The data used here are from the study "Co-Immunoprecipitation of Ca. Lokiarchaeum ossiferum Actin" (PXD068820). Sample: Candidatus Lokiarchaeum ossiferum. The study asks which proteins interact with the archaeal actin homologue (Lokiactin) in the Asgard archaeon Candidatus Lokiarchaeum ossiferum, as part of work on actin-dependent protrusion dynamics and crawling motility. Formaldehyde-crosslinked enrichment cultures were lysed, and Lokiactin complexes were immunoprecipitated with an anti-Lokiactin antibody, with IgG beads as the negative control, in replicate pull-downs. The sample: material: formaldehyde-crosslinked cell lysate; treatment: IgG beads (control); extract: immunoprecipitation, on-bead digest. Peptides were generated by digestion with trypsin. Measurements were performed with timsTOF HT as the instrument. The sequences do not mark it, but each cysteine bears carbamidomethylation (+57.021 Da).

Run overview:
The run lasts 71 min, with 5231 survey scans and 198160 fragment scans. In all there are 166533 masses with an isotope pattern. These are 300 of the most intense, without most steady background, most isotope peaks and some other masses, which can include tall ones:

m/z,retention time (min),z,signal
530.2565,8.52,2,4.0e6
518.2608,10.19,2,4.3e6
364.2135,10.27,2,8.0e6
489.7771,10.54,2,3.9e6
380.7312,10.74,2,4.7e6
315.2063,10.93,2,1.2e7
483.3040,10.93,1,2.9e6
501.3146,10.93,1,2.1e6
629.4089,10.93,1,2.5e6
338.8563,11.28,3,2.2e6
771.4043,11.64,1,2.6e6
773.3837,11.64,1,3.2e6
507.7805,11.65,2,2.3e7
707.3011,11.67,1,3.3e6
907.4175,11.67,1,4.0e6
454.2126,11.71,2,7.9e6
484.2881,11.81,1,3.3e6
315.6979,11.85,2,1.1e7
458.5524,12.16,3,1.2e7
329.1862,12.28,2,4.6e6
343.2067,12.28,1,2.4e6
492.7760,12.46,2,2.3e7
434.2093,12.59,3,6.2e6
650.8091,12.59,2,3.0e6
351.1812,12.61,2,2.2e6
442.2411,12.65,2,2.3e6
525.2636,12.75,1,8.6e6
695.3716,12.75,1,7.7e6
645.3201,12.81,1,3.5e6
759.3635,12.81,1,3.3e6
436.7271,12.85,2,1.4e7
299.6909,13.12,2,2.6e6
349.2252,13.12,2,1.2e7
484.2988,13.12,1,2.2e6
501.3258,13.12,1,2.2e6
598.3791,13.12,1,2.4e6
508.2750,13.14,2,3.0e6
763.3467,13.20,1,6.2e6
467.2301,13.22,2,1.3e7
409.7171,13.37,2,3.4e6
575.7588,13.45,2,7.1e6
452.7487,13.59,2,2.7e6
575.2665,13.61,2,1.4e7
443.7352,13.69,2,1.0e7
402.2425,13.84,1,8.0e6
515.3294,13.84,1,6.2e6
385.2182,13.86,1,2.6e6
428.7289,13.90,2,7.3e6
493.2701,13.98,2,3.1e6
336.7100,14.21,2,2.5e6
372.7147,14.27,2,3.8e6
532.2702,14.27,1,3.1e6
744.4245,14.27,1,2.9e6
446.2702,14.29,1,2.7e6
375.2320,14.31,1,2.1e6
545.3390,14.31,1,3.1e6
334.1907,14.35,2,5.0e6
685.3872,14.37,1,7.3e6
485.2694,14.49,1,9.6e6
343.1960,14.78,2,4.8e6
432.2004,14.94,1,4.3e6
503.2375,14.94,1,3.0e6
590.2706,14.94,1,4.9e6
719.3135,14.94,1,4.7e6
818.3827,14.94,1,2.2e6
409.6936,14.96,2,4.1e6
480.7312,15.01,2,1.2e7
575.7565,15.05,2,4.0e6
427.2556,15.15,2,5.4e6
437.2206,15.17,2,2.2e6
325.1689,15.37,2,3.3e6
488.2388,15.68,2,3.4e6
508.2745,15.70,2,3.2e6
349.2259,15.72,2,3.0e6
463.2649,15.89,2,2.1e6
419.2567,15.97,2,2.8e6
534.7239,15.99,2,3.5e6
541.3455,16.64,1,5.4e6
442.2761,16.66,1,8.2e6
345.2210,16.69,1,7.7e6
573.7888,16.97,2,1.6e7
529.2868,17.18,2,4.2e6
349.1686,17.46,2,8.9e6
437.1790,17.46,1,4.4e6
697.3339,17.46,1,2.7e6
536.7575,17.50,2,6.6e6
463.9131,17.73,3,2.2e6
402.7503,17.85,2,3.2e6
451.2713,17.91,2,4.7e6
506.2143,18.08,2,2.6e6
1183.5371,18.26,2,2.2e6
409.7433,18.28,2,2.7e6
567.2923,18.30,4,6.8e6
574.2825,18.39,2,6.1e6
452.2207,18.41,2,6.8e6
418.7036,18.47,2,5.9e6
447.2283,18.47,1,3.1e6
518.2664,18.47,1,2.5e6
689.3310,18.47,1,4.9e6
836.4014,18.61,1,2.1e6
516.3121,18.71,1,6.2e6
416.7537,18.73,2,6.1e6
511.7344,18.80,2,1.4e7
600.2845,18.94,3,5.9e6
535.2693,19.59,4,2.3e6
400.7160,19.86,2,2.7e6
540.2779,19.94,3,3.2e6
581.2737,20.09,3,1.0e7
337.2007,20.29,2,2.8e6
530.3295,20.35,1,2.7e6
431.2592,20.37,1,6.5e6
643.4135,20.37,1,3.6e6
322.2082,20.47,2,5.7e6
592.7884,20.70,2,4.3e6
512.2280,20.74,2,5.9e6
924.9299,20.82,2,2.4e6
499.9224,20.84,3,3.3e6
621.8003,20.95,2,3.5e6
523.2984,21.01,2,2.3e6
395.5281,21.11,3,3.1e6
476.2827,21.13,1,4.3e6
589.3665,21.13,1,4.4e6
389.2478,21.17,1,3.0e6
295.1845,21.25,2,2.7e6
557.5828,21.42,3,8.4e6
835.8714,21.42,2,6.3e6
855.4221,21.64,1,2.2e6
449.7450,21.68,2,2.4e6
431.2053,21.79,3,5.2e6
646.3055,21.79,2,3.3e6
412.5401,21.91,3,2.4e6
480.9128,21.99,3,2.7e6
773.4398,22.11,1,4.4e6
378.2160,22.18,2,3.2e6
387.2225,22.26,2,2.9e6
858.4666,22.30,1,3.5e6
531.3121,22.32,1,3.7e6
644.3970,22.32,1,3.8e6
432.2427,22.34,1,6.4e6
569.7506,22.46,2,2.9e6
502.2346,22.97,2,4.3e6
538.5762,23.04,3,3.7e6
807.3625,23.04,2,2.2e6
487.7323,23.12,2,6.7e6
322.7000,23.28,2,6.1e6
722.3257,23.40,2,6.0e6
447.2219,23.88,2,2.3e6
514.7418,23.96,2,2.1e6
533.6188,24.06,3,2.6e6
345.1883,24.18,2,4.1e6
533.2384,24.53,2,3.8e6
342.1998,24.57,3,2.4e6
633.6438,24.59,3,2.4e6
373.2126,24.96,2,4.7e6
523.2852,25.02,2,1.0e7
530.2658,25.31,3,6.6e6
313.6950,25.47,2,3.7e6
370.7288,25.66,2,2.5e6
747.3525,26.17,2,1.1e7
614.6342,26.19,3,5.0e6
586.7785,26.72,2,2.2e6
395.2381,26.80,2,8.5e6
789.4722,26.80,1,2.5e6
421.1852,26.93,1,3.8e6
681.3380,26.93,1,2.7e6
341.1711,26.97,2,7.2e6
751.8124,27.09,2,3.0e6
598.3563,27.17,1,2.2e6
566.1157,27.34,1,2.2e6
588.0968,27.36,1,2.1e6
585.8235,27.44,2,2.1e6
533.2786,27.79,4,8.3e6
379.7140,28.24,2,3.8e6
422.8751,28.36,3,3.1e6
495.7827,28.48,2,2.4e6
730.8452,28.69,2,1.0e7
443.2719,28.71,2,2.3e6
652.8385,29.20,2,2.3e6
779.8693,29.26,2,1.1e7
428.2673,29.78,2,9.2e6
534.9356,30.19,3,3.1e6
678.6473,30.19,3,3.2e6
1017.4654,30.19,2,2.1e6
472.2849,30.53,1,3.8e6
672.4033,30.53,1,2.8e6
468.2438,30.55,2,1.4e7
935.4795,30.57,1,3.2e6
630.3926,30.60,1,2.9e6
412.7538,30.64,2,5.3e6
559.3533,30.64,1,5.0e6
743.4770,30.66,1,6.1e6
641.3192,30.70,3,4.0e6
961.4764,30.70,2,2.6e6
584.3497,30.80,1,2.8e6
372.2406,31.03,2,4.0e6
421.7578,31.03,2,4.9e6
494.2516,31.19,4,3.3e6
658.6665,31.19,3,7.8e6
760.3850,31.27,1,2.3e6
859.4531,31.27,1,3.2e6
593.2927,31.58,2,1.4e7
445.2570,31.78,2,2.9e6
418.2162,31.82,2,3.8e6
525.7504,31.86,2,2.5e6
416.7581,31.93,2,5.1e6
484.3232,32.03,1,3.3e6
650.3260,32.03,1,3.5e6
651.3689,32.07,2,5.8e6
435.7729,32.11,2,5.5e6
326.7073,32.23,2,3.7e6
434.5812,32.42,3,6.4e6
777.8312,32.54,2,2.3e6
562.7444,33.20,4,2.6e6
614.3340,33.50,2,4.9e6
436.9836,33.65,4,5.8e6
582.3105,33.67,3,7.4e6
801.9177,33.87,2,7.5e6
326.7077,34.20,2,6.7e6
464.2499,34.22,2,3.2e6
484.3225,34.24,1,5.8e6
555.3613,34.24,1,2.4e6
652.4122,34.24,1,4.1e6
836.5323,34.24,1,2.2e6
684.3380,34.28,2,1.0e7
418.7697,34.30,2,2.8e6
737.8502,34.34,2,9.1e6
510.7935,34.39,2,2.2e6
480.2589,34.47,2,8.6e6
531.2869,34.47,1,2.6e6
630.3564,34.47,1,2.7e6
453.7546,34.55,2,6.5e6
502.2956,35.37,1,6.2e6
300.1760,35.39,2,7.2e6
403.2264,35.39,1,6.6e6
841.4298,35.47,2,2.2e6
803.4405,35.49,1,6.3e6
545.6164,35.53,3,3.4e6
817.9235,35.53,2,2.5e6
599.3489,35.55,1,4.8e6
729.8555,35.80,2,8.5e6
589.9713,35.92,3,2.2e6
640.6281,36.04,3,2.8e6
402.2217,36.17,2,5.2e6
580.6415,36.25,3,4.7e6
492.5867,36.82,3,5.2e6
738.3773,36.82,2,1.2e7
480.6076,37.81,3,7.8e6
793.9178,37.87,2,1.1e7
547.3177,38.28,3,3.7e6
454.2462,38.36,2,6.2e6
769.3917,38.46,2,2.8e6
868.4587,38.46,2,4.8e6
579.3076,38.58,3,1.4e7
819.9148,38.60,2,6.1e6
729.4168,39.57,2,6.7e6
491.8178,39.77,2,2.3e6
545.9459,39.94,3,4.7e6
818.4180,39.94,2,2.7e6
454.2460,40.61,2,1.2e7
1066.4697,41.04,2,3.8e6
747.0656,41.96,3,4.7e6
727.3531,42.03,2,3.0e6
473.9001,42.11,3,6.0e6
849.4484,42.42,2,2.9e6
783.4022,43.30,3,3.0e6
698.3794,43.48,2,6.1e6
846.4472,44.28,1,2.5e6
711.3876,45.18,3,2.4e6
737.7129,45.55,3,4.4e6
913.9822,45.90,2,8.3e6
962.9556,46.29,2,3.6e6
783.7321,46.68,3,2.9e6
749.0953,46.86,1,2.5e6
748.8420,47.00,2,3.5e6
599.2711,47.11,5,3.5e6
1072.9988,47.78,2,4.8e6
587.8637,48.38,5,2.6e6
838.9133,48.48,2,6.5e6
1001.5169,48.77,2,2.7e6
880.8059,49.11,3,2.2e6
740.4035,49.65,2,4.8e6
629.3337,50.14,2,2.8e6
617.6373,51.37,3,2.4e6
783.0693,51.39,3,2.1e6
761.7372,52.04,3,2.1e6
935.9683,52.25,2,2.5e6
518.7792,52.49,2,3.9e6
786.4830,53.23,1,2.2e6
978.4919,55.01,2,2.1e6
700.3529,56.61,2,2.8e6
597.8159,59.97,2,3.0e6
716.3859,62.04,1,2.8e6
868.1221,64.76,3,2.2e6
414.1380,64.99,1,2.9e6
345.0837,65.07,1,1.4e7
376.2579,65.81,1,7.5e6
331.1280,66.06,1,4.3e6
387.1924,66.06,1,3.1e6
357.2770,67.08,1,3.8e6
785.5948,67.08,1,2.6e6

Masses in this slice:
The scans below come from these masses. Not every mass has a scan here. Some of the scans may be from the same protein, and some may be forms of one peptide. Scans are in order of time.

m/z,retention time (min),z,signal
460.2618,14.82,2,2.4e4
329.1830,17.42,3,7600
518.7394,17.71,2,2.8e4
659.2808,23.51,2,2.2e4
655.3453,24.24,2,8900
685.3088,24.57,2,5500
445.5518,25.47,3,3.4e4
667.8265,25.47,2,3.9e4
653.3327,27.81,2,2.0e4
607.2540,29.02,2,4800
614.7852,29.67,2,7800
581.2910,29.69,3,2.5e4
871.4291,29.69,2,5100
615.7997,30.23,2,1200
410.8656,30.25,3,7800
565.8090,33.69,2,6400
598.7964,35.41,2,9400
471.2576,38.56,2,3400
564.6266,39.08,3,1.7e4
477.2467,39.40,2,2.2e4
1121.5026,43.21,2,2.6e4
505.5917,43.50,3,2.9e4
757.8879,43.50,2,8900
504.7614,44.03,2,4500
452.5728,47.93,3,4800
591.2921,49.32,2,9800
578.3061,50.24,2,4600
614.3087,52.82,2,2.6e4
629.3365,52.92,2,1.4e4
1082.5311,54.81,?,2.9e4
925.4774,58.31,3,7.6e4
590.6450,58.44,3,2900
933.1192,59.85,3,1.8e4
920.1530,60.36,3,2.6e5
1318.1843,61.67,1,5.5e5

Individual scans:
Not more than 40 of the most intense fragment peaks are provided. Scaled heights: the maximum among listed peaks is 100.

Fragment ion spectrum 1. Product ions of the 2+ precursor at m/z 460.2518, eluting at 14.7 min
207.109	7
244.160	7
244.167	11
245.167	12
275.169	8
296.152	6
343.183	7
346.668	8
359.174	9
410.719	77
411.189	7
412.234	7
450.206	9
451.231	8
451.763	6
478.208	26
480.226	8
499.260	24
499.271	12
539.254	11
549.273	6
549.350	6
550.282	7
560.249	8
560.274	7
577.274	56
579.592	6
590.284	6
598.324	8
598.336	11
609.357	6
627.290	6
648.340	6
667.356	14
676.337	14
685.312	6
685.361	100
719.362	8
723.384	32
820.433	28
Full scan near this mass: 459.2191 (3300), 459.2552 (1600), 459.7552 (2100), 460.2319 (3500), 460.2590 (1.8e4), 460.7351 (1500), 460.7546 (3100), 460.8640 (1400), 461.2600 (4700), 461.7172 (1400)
Fragment matches:
  244.167 y_2
  410.719 y_7(2+)
  478.208 internal PDQH
  560.249 b_5-NH3
  577.274 b_5
  676.337 b_6
  723.384 y_6
  820.433 y_7
Call: VPDQHVPK
Reliability: 95%

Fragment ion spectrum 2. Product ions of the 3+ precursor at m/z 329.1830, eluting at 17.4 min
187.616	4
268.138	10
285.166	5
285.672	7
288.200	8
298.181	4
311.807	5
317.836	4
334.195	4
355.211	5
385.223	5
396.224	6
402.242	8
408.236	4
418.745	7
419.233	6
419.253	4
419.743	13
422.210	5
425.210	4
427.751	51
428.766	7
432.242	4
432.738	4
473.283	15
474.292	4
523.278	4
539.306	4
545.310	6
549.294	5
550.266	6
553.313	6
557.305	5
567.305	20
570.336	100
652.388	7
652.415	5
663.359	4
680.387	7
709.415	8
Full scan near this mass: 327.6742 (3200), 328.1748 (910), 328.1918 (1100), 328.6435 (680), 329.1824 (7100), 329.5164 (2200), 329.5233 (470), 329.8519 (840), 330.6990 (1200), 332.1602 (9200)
Fragment matches:
  285.166 internal QR
  285.672 y_5(2+)
  288.200 y_2
  355.211 y_6-NH3(2+)
  385.223 y_3-NH3
  396.224 internal PANL
  402.242 y_3
  419.233 y_7-NH3(2+)
  427.751 y_7(2+)
  473.283 y_4
  553.313 y_5-NH3
  570.336 y_5
  709.415 y_6-NH3
Call: MQRPANLR
Reliability: 99%

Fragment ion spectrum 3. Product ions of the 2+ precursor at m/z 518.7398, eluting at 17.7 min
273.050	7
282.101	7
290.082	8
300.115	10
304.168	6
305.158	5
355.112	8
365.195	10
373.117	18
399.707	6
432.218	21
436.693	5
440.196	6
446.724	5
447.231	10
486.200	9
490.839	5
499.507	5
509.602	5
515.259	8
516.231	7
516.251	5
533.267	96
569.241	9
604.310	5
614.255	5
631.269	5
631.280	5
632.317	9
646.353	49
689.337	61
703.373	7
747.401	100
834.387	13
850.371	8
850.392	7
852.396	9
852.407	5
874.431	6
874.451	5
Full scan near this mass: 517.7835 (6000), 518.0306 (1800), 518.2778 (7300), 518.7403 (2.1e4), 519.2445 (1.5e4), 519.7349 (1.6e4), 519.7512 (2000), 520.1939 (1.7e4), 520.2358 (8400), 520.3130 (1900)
Fragment matches:
  290.082 b_2
  365.195 y_6-H2O(2+)
  373.117 b_3-H2O
  432.218 y_3
  486.200 b_4-H2O
  515.259 y_4-H2O
  533.267 y_4
  646.353 y_5
  747.401 y_6
Call: ECTLTQER
Reliability: 99%

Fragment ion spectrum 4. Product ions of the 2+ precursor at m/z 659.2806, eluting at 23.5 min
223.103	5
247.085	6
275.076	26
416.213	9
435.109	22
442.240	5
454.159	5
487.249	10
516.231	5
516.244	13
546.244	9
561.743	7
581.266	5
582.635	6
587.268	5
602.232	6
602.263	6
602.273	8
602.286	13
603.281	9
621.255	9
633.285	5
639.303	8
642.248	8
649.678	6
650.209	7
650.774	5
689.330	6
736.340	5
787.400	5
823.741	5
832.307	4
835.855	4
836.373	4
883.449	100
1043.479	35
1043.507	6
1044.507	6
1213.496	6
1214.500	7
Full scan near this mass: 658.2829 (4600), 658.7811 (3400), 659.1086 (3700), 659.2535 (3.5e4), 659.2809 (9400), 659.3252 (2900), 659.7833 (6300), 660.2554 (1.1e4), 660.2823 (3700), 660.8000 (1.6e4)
Fragment matches:
  247.085 a_2
  275.076 b_2
  416.213 y_4
  435.109 b_3
  487.249 y_5
  602.263 y_11(2+)
  602.273 y_6
  883.449 y_9
  1043.479 y_10
Call: NCCPAIDAGPDK
Reliability: 99%

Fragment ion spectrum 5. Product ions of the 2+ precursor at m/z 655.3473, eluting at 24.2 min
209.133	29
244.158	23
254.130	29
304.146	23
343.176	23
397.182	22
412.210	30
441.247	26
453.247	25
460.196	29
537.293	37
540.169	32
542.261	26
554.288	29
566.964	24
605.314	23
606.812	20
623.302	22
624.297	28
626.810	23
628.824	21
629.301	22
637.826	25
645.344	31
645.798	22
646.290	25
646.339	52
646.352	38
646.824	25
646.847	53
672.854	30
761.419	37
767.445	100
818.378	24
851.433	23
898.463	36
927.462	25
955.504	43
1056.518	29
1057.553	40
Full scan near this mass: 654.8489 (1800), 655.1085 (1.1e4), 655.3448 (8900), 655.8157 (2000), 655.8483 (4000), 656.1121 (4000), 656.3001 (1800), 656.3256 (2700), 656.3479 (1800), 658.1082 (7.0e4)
Fragment matches:
  606.812 y_12(2+)
  646.339 p-H2O(2+)
  646.824 p-NH3(2+)
  646.847 p-H2O(2+) M+1
  761.419 y_7
  898.463 y_8
  955.504 y_9
Call: PGVTGHSVDTIAR
Reliability: 75%

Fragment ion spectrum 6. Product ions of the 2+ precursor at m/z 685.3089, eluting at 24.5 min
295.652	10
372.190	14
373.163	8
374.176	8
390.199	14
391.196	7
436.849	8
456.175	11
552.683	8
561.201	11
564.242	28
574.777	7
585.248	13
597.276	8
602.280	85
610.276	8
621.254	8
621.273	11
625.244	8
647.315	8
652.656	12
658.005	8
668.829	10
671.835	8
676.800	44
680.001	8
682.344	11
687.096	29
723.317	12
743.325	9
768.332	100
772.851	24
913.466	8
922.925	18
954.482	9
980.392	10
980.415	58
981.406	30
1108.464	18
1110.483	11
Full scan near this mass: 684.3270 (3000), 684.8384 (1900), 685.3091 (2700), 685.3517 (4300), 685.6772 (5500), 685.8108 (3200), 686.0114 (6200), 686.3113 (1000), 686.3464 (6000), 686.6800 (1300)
Fragment matches:
  372.190 y_3-H2O
  390.199 y_3
  456.175 internal PDQD
  564.242 b_4
  585.248 y_5-NH3
  602.280 y_5
  621.254 b_5
  676.800 p-NH3(2+)
  768.332 b_6
  980.415 b_8
  1108.464 b_9
Call: RDYEGFPDQDK
Reliability: 99%

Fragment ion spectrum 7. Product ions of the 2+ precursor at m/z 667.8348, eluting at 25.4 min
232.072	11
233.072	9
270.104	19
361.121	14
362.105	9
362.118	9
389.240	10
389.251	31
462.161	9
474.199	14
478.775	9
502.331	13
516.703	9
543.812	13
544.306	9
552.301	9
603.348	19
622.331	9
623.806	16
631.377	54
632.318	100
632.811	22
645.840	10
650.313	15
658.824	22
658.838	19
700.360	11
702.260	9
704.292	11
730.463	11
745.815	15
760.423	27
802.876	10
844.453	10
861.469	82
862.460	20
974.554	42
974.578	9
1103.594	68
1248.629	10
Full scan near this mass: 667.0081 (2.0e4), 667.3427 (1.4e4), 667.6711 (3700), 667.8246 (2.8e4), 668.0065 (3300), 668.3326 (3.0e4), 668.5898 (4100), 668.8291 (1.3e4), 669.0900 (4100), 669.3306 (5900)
Fragment matches:
  232.072 b_2
  361.121 b_3
  389.251 y_3
  474.199 b_4
  478.775 y_8-H2O(2+)
  502.331 y_4
  552.301 y_9(2+)
  623.806 y_10-NH3(2+)
  631.377 y_5
  632.318 y_10(2+)
  658.824 p-H2O(2+)
  704.292 b_6
  760.423 y_6
  844.453 y_7-NH3
  861.469 y_7
  974.554 y_8
  1103.594 y_9
Call: ACELTEEINKK
Reliability: 99%

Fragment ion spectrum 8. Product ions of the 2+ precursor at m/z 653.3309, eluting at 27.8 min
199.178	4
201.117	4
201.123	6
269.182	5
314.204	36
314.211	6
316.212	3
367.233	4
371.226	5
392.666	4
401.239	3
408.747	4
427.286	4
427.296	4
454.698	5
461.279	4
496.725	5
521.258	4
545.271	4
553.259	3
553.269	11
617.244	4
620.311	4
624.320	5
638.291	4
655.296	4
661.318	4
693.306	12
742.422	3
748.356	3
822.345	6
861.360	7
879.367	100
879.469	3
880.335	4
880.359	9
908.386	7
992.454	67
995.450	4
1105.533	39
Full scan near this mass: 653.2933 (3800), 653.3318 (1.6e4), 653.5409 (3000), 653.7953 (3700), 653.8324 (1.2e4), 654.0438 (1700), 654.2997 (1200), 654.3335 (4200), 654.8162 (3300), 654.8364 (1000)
Fragment matches:
  201.123 b_2
  314.204 b_3
  427.296 b_4
  496.725 y_10(2+)
  521.258 y_5
  553.269 y_11(2+)
  693.306 y_7
  822.345 y_8
  861.360 y_9-H2O
  879.367 y_9
  992.454 y_10
  1105.533 y_11
Call: TVILGEGDSSAEK
Reliability: 99%

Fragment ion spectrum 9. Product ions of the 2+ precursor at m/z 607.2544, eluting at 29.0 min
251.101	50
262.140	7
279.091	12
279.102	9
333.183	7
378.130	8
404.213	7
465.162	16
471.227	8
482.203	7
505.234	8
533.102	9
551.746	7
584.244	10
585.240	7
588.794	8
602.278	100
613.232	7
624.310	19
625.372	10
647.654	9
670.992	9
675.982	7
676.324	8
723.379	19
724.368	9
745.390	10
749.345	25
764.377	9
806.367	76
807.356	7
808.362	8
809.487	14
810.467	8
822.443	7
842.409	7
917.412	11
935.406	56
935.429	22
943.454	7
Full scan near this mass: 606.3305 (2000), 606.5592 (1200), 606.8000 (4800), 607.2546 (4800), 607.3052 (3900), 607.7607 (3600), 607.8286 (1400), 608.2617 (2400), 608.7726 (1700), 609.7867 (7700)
Fragment matches:
  251.101 a_2
  262.140 y_2
  465.162 b_4
  602.278 y_5
  749.345 y_6
  806.367 y_7
  935.406 y_8
Call: DYEGFPDQDK
Reliability: 99%

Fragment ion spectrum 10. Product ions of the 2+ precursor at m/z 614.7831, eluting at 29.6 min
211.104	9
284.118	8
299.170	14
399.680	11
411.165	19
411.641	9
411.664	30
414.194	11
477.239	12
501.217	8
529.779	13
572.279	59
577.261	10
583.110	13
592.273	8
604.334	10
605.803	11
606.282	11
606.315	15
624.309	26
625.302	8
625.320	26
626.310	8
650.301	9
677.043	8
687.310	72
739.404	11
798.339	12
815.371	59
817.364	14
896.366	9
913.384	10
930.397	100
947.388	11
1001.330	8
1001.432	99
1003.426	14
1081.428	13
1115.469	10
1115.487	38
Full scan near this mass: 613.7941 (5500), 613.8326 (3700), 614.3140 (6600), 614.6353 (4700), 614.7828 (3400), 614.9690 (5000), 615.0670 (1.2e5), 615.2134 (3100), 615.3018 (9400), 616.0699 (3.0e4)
Fragment matches:
  211.104 b_2-NH3
  299.170 b_3
  399.680 y_6-NH3(2+)
  414.194 b_4
  501.217 y_8(2+)
  572.279 y_4
  687.310 y_5
  798.339 y_6-NH3
  815.371 y_6
  913.384 y_7-NH3
  930.397 y_7
  1001.432 y_8
  1115.469 y_9
Call: LNADQDSFYR
Reliability: 99%

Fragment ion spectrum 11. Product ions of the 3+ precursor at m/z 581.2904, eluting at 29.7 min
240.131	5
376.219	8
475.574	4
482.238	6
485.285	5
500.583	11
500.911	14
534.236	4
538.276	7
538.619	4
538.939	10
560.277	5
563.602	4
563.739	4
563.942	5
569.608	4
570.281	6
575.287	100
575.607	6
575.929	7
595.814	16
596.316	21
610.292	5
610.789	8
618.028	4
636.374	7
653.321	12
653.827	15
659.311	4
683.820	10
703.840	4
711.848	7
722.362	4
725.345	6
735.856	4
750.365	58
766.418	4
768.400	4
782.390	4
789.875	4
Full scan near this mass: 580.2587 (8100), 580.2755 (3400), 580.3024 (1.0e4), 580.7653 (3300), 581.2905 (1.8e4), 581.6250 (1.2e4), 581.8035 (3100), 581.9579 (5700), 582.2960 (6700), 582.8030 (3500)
Fragment matches:
  376.219 y_3
  500.583 y_13(3+)
  534.236 b_5-H2O
  538.276 y_14(3+)
  575.287 p-H2O(3+)
  575.607 p-NH3(3+)
  595.814 y_10(2+)
  596.316 y_10(2+) M+1
  610.292 b_11(2+)
  636.374 y_5
  653.321 y_11(2+)
  653.827 y_11(2+) M+1
  683.820 b_12(2+)
  725.345 b_13-H2O(2+)
  750.365 y_13(2+)
  789.875 b_14-NH3(2+)
Call: EIGHDGPREDLFTQK
Reliability: 90%

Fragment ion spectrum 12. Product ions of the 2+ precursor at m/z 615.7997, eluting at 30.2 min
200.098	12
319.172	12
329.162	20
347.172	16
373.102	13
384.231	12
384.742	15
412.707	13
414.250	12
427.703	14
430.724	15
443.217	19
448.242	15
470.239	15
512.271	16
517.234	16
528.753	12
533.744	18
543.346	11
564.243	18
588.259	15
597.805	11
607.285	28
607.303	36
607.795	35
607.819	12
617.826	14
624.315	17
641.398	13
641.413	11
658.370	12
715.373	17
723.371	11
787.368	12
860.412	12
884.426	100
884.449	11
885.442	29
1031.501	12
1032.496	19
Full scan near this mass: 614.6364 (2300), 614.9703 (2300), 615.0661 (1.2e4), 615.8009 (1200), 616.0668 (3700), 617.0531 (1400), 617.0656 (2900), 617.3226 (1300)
Fragment matches:
  319.172 a_3
  329.162 b_3-H2O
  347.172 b_3
  533.744 b_10-H2O(2+)
  607.285 p-NH3(2+)
  787.368 y_7
  884.426 y_8
  1031.501 y_9
Call: QAFPGFDHPSK
Reliability: 90%

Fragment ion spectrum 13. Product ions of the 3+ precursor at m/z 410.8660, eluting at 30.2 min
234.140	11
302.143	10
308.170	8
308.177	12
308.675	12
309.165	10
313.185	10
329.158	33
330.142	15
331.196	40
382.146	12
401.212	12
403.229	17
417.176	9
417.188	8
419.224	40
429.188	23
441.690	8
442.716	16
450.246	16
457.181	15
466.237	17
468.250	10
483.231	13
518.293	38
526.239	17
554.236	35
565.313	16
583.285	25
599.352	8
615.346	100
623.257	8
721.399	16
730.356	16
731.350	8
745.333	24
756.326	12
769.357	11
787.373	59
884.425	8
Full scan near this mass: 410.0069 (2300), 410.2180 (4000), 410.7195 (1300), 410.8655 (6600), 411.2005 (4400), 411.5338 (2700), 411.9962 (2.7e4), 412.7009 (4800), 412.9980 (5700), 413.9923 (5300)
Fragment matches:
  234.140 y_2
  313.185 y_3-H2O
  329.158 b_3-H2O
  330.142 b_3-NH3
  331.196 y_3
  417.176 internal PGFD
  441.690 b_8-H2O(2+)
  442.716 y_8(2+)
  450.246 y_4-H2O
  457.181 internal GFDH
  468.250 y_4
  483.231 b_5-H2O
  554.236 internal PGFDH
  583.285 y_5
  730.356 y_6
  745.333 b_7-H2O
  769.357 y_7-H2O
  787.373 y_7
  884.425 y_8
Call: QAFPGFDHPSK
Reliability: 99%

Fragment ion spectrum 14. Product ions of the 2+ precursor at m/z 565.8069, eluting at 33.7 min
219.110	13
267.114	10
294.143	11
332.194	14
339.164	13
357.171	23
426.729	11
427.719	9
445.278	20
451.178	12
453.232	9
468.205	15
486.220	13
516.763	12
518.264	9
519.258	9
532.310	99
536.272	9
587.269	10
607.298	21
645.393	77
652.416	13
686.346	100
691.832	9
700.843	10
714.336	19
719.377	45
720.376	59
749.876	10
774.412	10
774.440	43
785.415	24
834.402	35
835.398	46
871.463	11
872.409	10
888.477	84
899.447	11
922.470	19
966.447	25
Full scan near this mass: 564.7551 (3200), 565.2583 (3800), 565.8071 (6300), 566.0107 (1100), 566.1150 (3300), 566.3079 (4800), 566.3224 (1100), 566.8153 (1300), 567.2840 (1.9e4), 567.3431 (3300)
Fragment matches:
  332.194 y_3
  339.164 b_3-H2O
  357.171 b_3
  445.278 y_4
  468.205 b_4-H2O
  486.220 b_4
  532.310 y_5
  645.393 y_6
  686.346 b_6
  774.440 y_7
  871.463 y_8-NH3
  888.477 y_8
Call: ELNEISLNAK
Reliability: 99%

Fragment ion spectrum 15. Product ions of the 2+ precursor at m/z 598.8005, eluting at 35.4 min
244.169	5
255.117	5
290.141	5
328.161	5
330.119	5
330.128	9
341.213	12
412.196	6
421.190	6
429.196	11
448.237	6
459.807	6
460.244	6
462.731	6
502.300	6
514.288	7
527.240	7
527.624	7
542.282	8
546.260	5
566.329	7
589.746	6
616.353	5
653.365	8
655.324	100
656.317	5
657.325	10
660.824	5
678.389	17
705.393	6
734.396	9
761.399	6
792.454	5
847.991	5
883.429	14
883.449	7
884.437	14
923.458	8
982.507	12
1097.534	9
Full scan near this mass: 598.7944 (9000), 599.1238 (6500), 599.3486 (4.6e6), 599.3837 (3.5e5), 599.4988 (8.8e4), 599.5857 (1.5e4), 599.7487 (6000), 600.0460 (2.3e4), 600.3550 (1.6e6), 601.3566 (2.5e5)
Fragment matches:
  244.169 y_2
  328.161 y_6(2+)
  330.128 internal DVD
  341.213 y_3
  429.196 b_4
  514.288 a_5
  542.282 b_5
  655.324 y_6
  883.429 y_8
  884.437 y_8 M+1
  982.507 y_9
  1097.534 y_10
Call: VDVDLPGCPPK
Reliability: 99%

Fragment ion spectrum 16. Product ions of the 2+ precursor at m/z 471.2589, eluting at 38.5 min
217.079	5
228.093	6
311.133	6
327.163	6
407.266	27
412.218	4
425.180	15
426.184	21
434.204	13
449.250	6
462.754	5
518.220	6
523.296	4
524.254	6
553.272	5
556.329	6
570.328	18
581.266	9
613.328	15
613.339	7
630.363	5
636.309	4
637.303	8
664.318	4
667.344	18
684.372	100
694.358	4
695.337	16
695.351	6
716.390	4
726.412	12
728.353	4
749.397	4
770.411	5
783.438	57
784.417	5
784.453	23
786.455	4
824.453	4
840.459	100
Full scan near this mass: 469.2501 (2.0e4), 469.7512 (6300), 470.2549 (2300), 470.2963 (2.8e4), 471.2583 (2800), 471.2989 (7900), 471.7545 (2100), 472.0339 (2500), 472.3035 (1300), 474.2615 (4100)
Fragment matches:
  407.266 y_3
  412.218 y_7-NH3(2+)
  425.180 internal NYF
  434.204 internal GVNY
  518.220 b_5-NH3
  570.328 y_4
  667.344 y_5-NH3
  684.372 y_5
  783.438 y_6
  840.459 y_7
Call: TGVNYFLK
Reliability: 99%

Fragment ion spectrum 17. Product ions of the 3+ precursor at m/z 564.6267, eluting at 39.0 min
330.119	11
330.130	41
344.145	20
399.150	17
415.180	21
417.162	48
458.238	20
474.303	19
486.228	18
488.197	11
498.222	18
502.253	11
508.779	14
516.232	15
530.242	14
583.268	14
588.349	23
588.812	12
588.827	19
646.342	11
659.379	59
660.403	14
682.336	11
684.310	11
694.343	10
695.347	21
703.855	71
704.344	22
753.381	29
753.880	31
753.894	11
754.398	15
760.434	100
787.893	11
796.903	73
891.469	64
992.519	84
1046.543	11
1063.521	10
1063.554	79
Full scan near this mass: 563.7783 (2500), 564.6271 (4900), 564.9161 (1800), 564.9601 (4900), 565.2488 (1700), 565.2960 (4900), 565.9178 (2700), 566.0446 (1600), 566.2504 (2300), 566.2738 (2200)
Fragment matches: none
Call: unidentified

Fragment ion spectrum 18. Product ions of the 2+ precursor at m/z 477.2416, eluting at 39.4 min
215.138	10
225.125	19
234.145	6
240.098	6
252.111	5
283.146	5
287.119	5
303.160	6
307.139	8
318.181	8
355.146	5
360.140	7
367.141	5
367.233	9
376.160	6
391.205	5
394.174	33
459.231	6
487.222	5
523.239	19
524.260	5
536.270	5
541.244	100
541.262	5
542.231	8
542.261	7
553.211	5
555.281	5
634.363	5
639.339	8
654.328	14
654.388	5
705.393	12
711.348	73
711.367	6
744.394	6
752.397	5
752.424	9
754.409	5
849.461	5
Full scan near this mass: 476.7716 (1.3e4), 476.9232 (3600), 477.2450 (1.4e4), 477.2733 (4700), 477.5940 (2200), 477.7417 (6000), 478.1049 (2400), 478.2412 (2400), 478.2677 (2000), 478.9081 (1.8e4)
Fragment matches:
  215.138 a_2
  225.125 b_2-H2O
  307.139 y_2
  318.181 internal GIF
  376.160 y_3-H2O
  394.174 y_3
  523.239 y_4-H2O
  541.244 y_4
  654.328 y_5
  711.348 y_6
Call: ELGIFSCK
Reliability: 99%

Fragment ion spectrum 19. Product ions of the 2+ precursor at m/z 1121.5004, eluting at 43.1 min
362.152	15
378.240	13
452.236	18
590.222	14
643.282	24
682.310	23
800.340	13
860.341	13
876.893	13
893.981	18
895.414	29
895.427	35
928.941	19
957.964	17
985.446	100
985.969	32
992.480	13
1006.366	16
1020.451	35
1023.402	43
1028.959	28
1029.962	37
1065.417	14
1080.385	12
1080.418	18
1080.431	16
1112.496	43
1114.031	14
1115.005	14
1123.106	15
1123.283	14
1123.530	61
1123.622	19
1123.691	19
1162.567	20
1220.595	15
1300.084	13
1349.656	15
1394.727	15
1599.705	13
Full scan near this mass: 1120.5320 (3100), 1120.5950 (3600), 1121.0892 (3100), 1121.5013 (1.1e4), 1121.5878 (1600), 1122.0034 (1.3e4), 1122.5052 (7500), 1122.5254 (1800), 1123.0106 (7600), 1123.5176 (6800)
Fragment matches:
  643.282 b_6
  682.310 y_6
  860.341 b_8
  895.414 y_8
  985.446 y_18(2+)
  1006.366 b_9-NH3
  1020.451 y_19-NH3(2+)
  1023.402 b_9
  1028.959 y_19(2+)
  1080.418 b_10
  1112.496 p-H2O(2+)
  1162.567 y_11
  1599.705 y_15
Call: ANSPCLGCYGPAVNVDDYAAK
Reliability: 90%

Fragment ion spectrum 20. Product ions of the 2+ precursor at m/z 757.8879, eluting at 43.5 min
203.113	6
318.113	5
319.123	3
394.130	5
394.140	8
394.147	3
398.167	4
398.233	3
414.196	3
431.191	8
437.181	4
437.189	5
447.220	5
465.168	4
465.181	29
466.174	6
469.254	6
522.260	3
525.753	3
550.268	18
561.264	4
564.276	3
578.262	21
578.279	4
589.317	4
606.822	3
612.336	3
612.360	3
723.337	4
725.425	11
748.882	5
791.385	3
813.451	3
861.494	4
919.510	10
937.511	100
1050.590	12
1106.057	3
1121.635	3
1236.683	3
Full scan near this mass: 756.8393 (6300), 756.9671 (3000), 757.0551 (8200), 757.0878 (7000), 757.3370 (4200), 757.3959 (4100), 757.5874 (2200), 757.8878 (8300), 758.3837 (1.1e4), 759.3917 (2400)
Fragment matches:
  318.113 internal MDA
  394.140 b_3
  431.191 internal MDAI
  437.181 a_4
  465.181 b_4
  469.254 y_8(2+)
  550.268 a_5
  564.276 internal PDLHT
  578.262 b_5
  612.336 y_5
  725.425 y_6
  748.882 p-H2O(2+)
  919.510 y_8-H2O
  937.511 y_8
  1050.590 y_9
  1121.635 y_10
  1236.683 y_11
Call: FMDAIPDLHTQVK
Reliability: 99%

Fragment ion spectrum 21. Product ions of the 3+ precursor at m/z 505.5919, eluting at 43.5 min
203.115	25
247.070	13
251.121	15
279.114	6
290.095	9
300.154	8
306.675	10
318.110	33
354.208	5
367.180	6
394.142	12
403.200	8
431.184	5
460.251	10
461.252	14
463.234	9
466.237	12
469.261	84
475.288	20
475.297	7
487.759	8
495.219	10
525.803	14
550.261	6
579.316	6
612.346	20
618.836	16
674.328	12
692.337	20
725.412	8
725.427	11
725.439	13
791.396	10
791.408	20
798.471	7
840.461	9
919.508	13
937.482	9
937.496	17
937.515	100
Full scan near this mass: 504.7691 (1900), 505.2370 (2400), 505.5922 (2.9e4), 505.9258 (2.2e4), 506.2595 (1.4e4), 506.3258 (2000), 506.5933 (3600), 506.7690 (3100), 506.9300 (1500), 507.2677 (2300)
The same neutral mass as scan 20, in a different charge state and at about the same time. The peaks in common include that scan's b_3, y_5, y_6, y_8 and y_8(2+).
Fragment matches:
  251.121 a_2
  279.114 b_2
  300.154 internal DAI
  306.675 y_5(2+)
  318.110 internal MDA
  354.208 y_6-H2O(2+)
  394.142 b_3
  460.251 y_8-H2O(2+)
  463.234 internal PDLH
  469.261 y_8(2+)
  475.288 y_4
  525.803 y_9(2+)
  612.346 y_5
  618.836 y_11(2+)
  692.337 internal PDLHTQ
  725.427 y_6
  840.461 y_7
  919.508 y_8-H2O
  937.515 y_8
Call: FMDAIPDLHTQVK
Reliability: 99%

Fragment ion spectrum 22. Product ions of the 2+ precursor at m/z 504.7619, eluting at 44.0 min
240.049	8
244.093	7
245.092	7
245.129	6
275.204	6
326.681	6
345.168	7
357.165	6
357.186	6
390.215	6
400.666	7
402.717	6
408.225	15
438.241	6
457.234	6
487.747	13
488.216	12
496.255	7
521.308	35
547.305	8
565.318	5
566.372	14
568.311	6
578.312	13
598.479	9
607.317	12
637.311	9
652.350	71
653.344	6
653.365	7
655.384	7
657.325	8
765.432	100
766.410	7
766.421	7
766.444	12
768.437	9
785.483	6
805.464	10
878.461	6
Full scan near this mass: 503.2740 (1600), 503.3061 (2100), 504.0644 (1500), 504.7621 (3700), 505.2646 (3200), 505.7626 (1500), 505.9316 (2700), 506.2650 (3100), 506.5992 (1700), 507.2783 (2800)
Fragment matches:
  244.093 b_2
  326.681 y_5(2+)
  390.215 y_3-H2O
  408.225 y_3
  488.216 b_4
  496.255 p-NH3(2+)
  521.308 y_4
  652.350 y_5
  765.432 y_6
Call: DQLMINFK
Reliability: 95%

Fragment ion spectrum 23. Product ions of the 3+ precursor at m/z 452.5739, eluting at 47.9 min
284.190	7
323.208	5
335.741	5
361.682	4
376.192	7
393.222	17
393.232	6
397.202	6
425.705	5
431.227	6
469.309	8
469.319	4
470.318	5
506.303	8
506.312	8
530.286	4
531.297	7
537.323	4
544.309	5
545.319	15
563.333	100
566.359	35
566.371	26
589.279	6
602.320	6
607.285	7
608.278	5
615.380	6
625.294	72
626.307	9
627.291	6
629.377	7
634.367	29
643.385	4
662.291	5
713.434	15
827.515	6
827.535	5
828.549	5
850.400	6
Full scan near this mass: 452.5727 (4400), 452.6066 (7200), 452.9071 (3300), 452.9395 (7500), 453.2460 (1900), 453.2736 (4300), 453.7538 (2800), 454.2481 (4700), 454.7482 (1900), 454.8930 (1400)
Fragment matches:
  361.682 b_6(2+)
  376.192 y_3-NH3
  393.222 y_3
  397.202 b_7(2+)
  425.705 b_8(2+)
  506.312 y_4
  563.333 y_5
  607.285 b_5-H2O
  608.278 b_5-NH3
  625.294 b_5
  634.367 y_6
  850.400 b_8
Call: KFFSDPAGLFAR
Reliability: 90%

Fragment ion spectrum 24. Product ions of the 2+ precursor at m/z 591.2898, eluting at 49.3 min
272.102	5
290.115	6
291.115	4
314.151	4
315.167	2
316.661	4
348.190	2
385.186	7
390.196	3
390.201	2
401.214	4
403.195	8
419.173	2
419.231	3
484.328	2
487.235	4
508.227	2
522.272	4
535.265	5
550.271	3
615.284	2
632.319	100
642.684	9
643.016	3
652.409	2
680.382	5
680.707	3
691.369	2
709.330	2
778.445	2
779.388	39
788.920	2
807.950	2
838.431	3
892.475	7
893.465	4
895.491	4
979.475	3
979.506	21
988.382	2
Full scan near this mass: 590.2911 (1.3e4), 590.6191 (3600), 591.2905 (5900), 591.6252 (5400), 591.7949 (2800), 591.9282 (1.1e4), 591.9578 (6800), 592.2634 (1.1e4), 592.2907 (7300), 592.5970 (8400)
Fragment matches:
  272.102 b_3-H2O
  290.115 b_3
  316.661 y_5(2+)
  348.190 internal SLF
  385.186 b_4-H2O
  390.196 y_6(2+)
  403.195 b_4
  522.272 a_5
  535.265 y_4
  550.271 b_5
  615.284 y_5-NH3
  632.319 y_5
  779.388 y_6
  892.475 y_7
  979.506 y_8
Call: AMSLFPSICR
Reliability: 99%

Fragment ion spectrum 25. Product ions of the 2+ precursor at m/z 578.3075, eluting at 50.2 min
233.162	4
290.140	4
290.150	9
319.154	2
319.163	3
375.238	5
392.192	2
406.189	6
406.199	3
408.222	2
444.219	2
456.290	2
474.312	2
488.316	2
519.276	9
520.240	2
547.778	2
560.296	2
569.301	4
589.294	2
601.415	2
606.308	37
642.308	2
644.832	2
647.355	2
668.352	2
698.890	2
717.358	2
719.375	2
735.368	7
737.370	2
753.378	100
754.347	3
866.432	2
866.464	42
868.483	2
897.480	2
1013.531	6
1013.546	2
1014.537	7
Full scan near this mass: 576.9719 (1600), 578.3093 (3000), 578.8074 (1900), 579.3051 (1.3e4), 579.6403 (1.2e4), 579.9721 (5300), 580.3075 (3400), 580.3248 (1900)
Fragment matches:
  290.150 b_3
  319.163 y_3
  406.189 y_4
  519.276 y_5
  569.301 p-H2O(2+)
  606.308 y_6
  735.368 y_7-H2O
  753.378 y_7
  866.464 y_8
  1013.531 y_9
  1014.537 y_9 M+1
Call: AAFIFSISDGK
Reliability: 99%

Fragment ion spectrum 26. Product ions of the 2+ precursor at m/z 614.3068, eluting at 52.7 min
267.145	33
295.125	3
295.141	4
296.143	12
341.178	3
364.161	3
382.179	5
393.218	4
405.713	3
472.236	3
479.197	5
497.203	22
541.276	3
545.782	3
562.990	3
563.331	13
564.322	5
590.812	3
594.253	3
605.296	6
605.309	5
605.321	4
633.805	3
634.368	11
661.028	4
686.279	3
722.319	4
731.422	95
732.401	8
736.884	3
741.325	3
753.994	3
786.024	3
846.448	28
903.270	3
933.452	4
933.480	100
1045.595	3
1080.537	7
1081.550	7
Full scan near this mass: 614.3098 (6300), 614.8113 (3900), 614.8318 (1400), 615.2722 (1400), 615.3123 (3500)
Relative to scan 23, the neutral mass is about 128.10 Da lighter. Recurring here: scan 23's y_3, y_5 and y_6. Shifted by that mass: scan 23's b_5 to 497.203 (b_4 here).
Fragment matches:
  267.145 a_2
  295.141 b_2
  364.161 b_3-H2O
  382.179 b_3
  393.218 y_3
  479.197 b_4-H2O
  497.203 b_4
  563.331 y_5
  594.253 b_5
  605.309 p-H2O(2+)
  634.368 y_6
  722.319 b_7
  731.422 y_7
  846.448 y_8
  933.480 y_9
  1080.537 y_10
  1081.550 y_10 M+1
Call: FFSDPAGLFAR
Reliability: 99%

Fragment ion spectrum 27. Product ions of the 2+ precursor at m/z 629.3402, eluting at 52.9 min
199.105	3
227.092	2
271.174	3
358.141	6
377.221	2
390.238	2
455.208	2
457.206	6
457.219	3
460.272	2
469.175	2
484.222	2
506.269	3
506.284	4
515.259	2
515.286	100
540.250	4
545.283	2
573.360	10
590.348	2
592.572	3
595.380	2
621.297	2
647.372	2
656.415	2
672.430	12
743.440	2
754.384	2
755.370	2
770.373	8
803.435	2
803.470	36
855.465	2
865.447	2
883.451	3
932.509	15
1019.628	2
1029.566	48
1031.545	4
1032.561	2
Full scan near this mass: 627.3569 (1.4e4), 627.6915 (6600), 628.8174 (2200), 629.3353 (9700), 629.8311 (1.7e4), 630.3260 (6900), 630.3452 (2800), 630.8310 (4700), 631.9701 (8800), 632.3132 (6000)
Fragment matches:
  358.141 internal PEM
  455.208 b_4
  460.272 y_4
  506.284 y_9-H2O(2+)
  515.286 y_9(2+)
  573.360 y_5
  672.430 y_6
  803.470 y_7
  932.509 y_8
  1029.566 y_9
Call: VEPEMVLEALK
Reliability: 99%

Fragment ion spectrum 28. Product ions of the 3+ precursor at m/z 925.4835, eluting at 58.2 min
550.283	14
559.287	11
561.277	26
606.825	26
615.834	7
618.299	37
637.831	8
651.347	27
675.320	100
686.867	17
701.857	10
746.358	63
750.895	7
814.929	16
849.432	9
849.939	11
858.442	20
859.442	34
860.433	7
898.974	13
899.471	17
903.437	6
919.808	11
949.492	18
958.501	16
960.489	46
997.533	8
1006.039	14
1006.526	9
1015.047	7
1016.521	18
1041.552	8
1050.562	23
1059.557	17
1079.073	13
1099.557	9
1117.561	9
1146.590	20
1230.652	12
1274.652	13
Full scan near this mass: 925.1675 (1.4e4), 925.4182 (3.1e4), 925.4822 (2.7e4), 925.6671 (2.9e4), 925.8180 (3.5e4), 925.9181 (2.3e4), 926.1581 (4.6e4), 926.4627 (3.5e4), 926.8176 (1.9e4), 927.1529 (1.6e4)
Fragment matches:
  637.831 b_10(2+)
  686.867 y_11(2+)
  701.857 b_11(2+)
  750.895 y_12(2+)
  814.929 y_13(2+)
  860.433 b_14(2+)
  919.808 p-NH3(3+)
  1146.590 b_9
  1274.652 b_10
Call: RM[+15.9949]PLVQEYIQQFGIDPNRVWLR
Reliability: 30%
Other contenders: RMP[+15.9949]LVQEYIQQFGIDPNRVWLR [5%]
The peaks do not settle the modification site.

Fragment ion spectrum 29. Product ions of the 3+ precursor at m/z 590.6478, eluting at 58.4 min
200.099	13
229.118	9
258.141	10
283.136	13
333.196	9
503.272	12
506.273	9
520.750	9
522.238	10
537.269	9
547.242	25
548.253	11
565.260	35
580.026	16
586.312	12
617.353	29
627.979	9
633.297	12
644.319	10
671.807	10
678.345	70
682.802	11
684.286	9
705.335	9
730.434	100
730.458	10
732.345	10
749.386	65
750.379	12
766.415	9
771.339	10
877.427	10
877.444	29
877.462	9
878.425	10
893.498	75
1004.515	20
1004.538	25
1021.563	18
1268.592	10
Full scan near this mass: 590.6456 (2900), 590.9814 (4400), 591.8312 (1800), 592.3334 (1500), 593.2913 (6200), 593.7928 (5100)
Fragment matches:
  229.118 internal LD
  258.141 y_2-H2O
  283.136 b_5(2+)
  520.750 b_9(2+)
  537.269 a_5
  547.242 b_5-H2O
  565.260 b_5
  617.353 y_5
  678.345 b_6
  730.434 y_6
  732.345 b_7-NH3
  749.386 b_7
  877.444 b_8
  893.498 y_7
  1004.538 y_8-NH3
  1021.563 y_8
  1268.592 b_11
Call: KGDYTIAQYLDILEK
Reliability: 99%

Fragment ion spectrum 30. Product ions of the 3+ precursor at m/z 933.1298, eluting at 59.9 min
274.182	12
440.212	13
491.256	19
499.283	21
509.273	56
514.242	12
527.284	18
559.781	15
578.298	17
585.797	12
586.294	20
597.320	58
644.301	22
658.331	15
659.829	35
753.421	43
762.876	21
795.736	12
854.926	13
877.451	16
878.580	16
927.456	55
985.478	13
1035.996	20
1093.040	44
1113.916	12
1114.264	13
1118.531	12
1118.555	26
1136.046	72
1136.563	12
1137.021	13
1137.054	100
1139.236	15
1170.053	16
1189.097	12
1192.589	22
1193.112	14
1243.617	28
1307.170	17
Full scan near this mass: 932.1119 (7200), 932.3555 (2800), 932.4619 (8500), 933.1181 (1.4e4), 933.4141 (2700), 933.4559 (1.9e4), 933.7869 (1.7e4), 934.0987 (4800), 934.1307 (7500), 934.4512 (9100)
Fragment matches: none
Call: unknown

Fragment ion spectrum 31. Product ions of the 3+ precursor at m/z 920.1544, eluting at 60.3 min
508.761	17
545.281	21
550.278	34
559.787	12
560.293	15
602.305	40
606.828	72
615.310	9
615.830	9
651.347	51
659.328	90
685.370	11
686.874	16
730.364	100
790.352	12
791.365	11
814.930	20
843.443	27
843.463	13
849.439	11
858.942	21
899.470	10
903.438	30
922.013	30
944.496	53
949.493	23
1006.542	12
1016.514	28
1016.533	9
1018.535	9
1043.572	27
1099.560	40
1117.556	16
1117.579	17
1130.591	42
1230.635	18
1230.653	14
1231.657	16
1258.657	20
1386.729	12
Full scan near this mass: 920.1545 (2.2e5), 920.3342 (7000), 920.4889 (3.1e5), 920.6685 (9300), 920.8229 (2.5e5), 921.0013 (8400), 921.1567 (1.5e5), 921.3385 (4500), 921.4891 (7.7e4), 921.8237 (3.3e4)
Fragment matches:
  686.874 y_11(2+)
  814.930 y_13(2+)
  843.443 b_14-H2O(2+)
  944.496 y_15-NH3(2+)
  949.493 b_16-H2O(2+)
  1130.591 b_9
  1230.653 a_10
  1231.657 a_10 M+1
  1258.657 b_10
  1386.729 b_11
Call: RMPLVQEYIQQFGIDPNRVWLR
Reliability: 60%

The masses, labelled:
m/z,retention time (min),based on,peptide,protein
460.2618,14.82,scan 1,VPDQHVPK,NADH:ubiquinone oxidoreductase-like 20kDa subunit domain-containing protein (A0ABY6HR48)
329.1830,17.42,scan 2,MQRPANLR,F420-non-reducing hydrogenase iron-sulfur subunit D (A0ABY6HK55)
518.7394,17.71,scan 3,ECTLTQER,Aminopeptidase (A0ABY6HVA7)
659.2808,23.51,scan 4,NCCPAIDAGPDK,"Methionine aminopeptidase 1, mitochondrial (A0ABY6HXT1)"
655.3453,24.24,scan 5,PGVTGHSVDTIAR (uncertain),"Methionine aminopeptidase 1, mitochondrial (A0ABY6HXT1), if the peptide is right"
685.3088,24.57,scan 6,RDYEGFPDQDK,NADH:ubiquinone oxidoreductase-like 20kDa subunit domain-containing protein (A0ABY6HR48)
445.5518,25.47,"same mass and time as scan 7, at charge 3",ACELTEEINKK,"Methionine aminopeptidase 1, mitochondrial (A0ABY6HXT1)"
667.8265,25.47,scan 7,ACELTEEINKK,"Methionine aminopeptidase 1, mitochondrial (A0ABY6HXT1)"
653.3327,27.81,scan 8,TVILGEGDSSAEK,"Methionine aminopeptidase 1, mitochondrial (A0ABY6HXT1)"
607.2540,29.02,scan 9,DYEGFPDQDK,NADH:ubiquinone oxidoreductase-like 20kDa subunit domain-containing protein (A0ABY6HR48)
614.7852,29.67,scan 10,LNADQDSFYR,Aminopeptidase (A0ABY6HVA7)
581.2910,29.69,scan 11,EIGHDGPREDLFTQK,"Methionine aminopeptidase 1, mitochondrial (A0ABY6HXT1)"
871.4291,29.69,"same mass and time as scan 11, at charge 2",EIGHDGPREDLFTQK,"Methionine aminopeptidase 1, mitochondrial (A0ABY6HXT1)"
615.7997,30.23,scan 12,QAFPGFDHPSK,Aminopeptidase (A0ABY6HVA7)
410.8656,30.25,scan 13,QAFPGFDHPSK,Aminopeptidase (A0ABY6HVA7)
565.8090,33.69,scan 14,ELNEISLNAK,Aminopeptidase (A0ABY6HVA7)
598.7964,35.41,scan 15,VDVDLPGCPPK,NADH:ubiquinone oxidoreductase-like 20kDa subunit domain-containing protein (A0ABY6HR48)
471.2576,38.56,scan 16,TGVNYFLK,Aminopeptidase (A0ABY6HVA7)
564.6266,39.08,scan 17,not assigned,-
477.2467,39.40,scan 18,ELGIFSCK,Aminopeptidase (A0ABY6HVA7)
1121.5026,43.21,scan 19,ANSPCLGCYGPAVNVDDYAAK,NADH:ubiquinone oxidoreductase-like 20kDa subunit domain-containing protein (A0ABY6HR48)
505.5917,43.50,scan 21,FMDAIPDLHTQVK,NADH:ubiquinone oxidoreductase-like 20kDa subunit domain-containing protein (A0ABY6HR48)
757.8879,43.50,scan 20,FMDAIPDLHTQVK,NADH:ubiquinone oxidoreductase-like 20kDa subunit domain-containing protein (A0ABY6HR48)
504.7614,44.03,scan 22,DQLMINFK,Aminopeptidase (A0ABY6HVA7)
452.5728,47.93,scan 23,KFFSDPAGLFAR,NADH:ubiquinone oxidoreductase-like 20kDa subunit domain-containing protein (A0ABY6HR48)
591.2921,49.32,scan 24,AMSLFPSICR,NADH:ubiquinone oxidoreductase-like 20kDa subunit domain-containing protein (A0ABY6HR48)
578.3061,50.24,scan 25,AAFIFSISDGK,"Methionine aminopeptidase 1, mitochondrial (A0ABY6HXT1)"
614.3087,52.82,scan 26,FFSDPAGLFAR,NADH:ubiquinone oxidoreductase-like 20kDa subunit domain-containing protein (A0ABY6HR48)
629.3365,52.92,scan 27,VEPEMVLEALK,F420-non-reducing hydrogenase iron-sulfur subunit D (A0ABY6HK55)
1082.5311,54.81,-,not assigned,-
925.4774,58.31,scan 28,RM[+15.9949]PLVQEYIQQFGIDPNRVWLR (only a guess),"F420-non-reducing hydrogenase iron-sulfur subunit D (A0ABY6HK55), if the peptide is right"
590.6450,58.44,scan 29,KGDYTIAQYLDILEK,Aminopeptidase (A0ABY6HVA7)
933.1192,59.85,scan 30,not assigned,-
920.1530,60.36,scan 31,RMPLVQEYIQQFGIDPNRVWLR (uncertain),"F420-non-reducing hydrogenase iron-sulfur subunit D (A0ABY6HK55), if the peptide is right"
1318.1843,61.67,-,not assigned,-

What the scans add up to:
- Scans 1, 6, 9, 15, 19, 20, 21, 23, 24 and 26: 9 peptides of NADH:ubiquinone oxidoreductase-like 20kDa subunit domain-containing protein (NEF87_001642, A0ABY6HR48). These scans cover residues 126-157, 351-361, 386-416 and 424-435 of its 450 residues.
- Scans 2 and 27: 2 peptides of F420-non-reducing hydrogenase iron-sulfur subunit D (NEF87_000186, A0ABY6HK55). These scans cover residues 48-55 and 65-75 of its 157 residues. Scans 28 and 31 may belong here too.
- Scans 3, 10, 12, 13, 14, 16, 18, 22 and 29: 8 peptides of Aminopeptidase (NEF87_002582, A0ABY6HVA7). These scans cover residues 32-49, 68-75, 125-135, 395-402, 450-457, 509-518 and 556-570 of its 822 residues.
- Scans 4, 7, 8, 11 and 25: 5 peptides of Methionine aminopeptidase 1, mitochondrial (NEF87_004617, A0ABY6HXT1). These scans cover residues 88-98, 102-114, 203-213 and 247-273 of its 431 residues. Scan 5 may belong here too.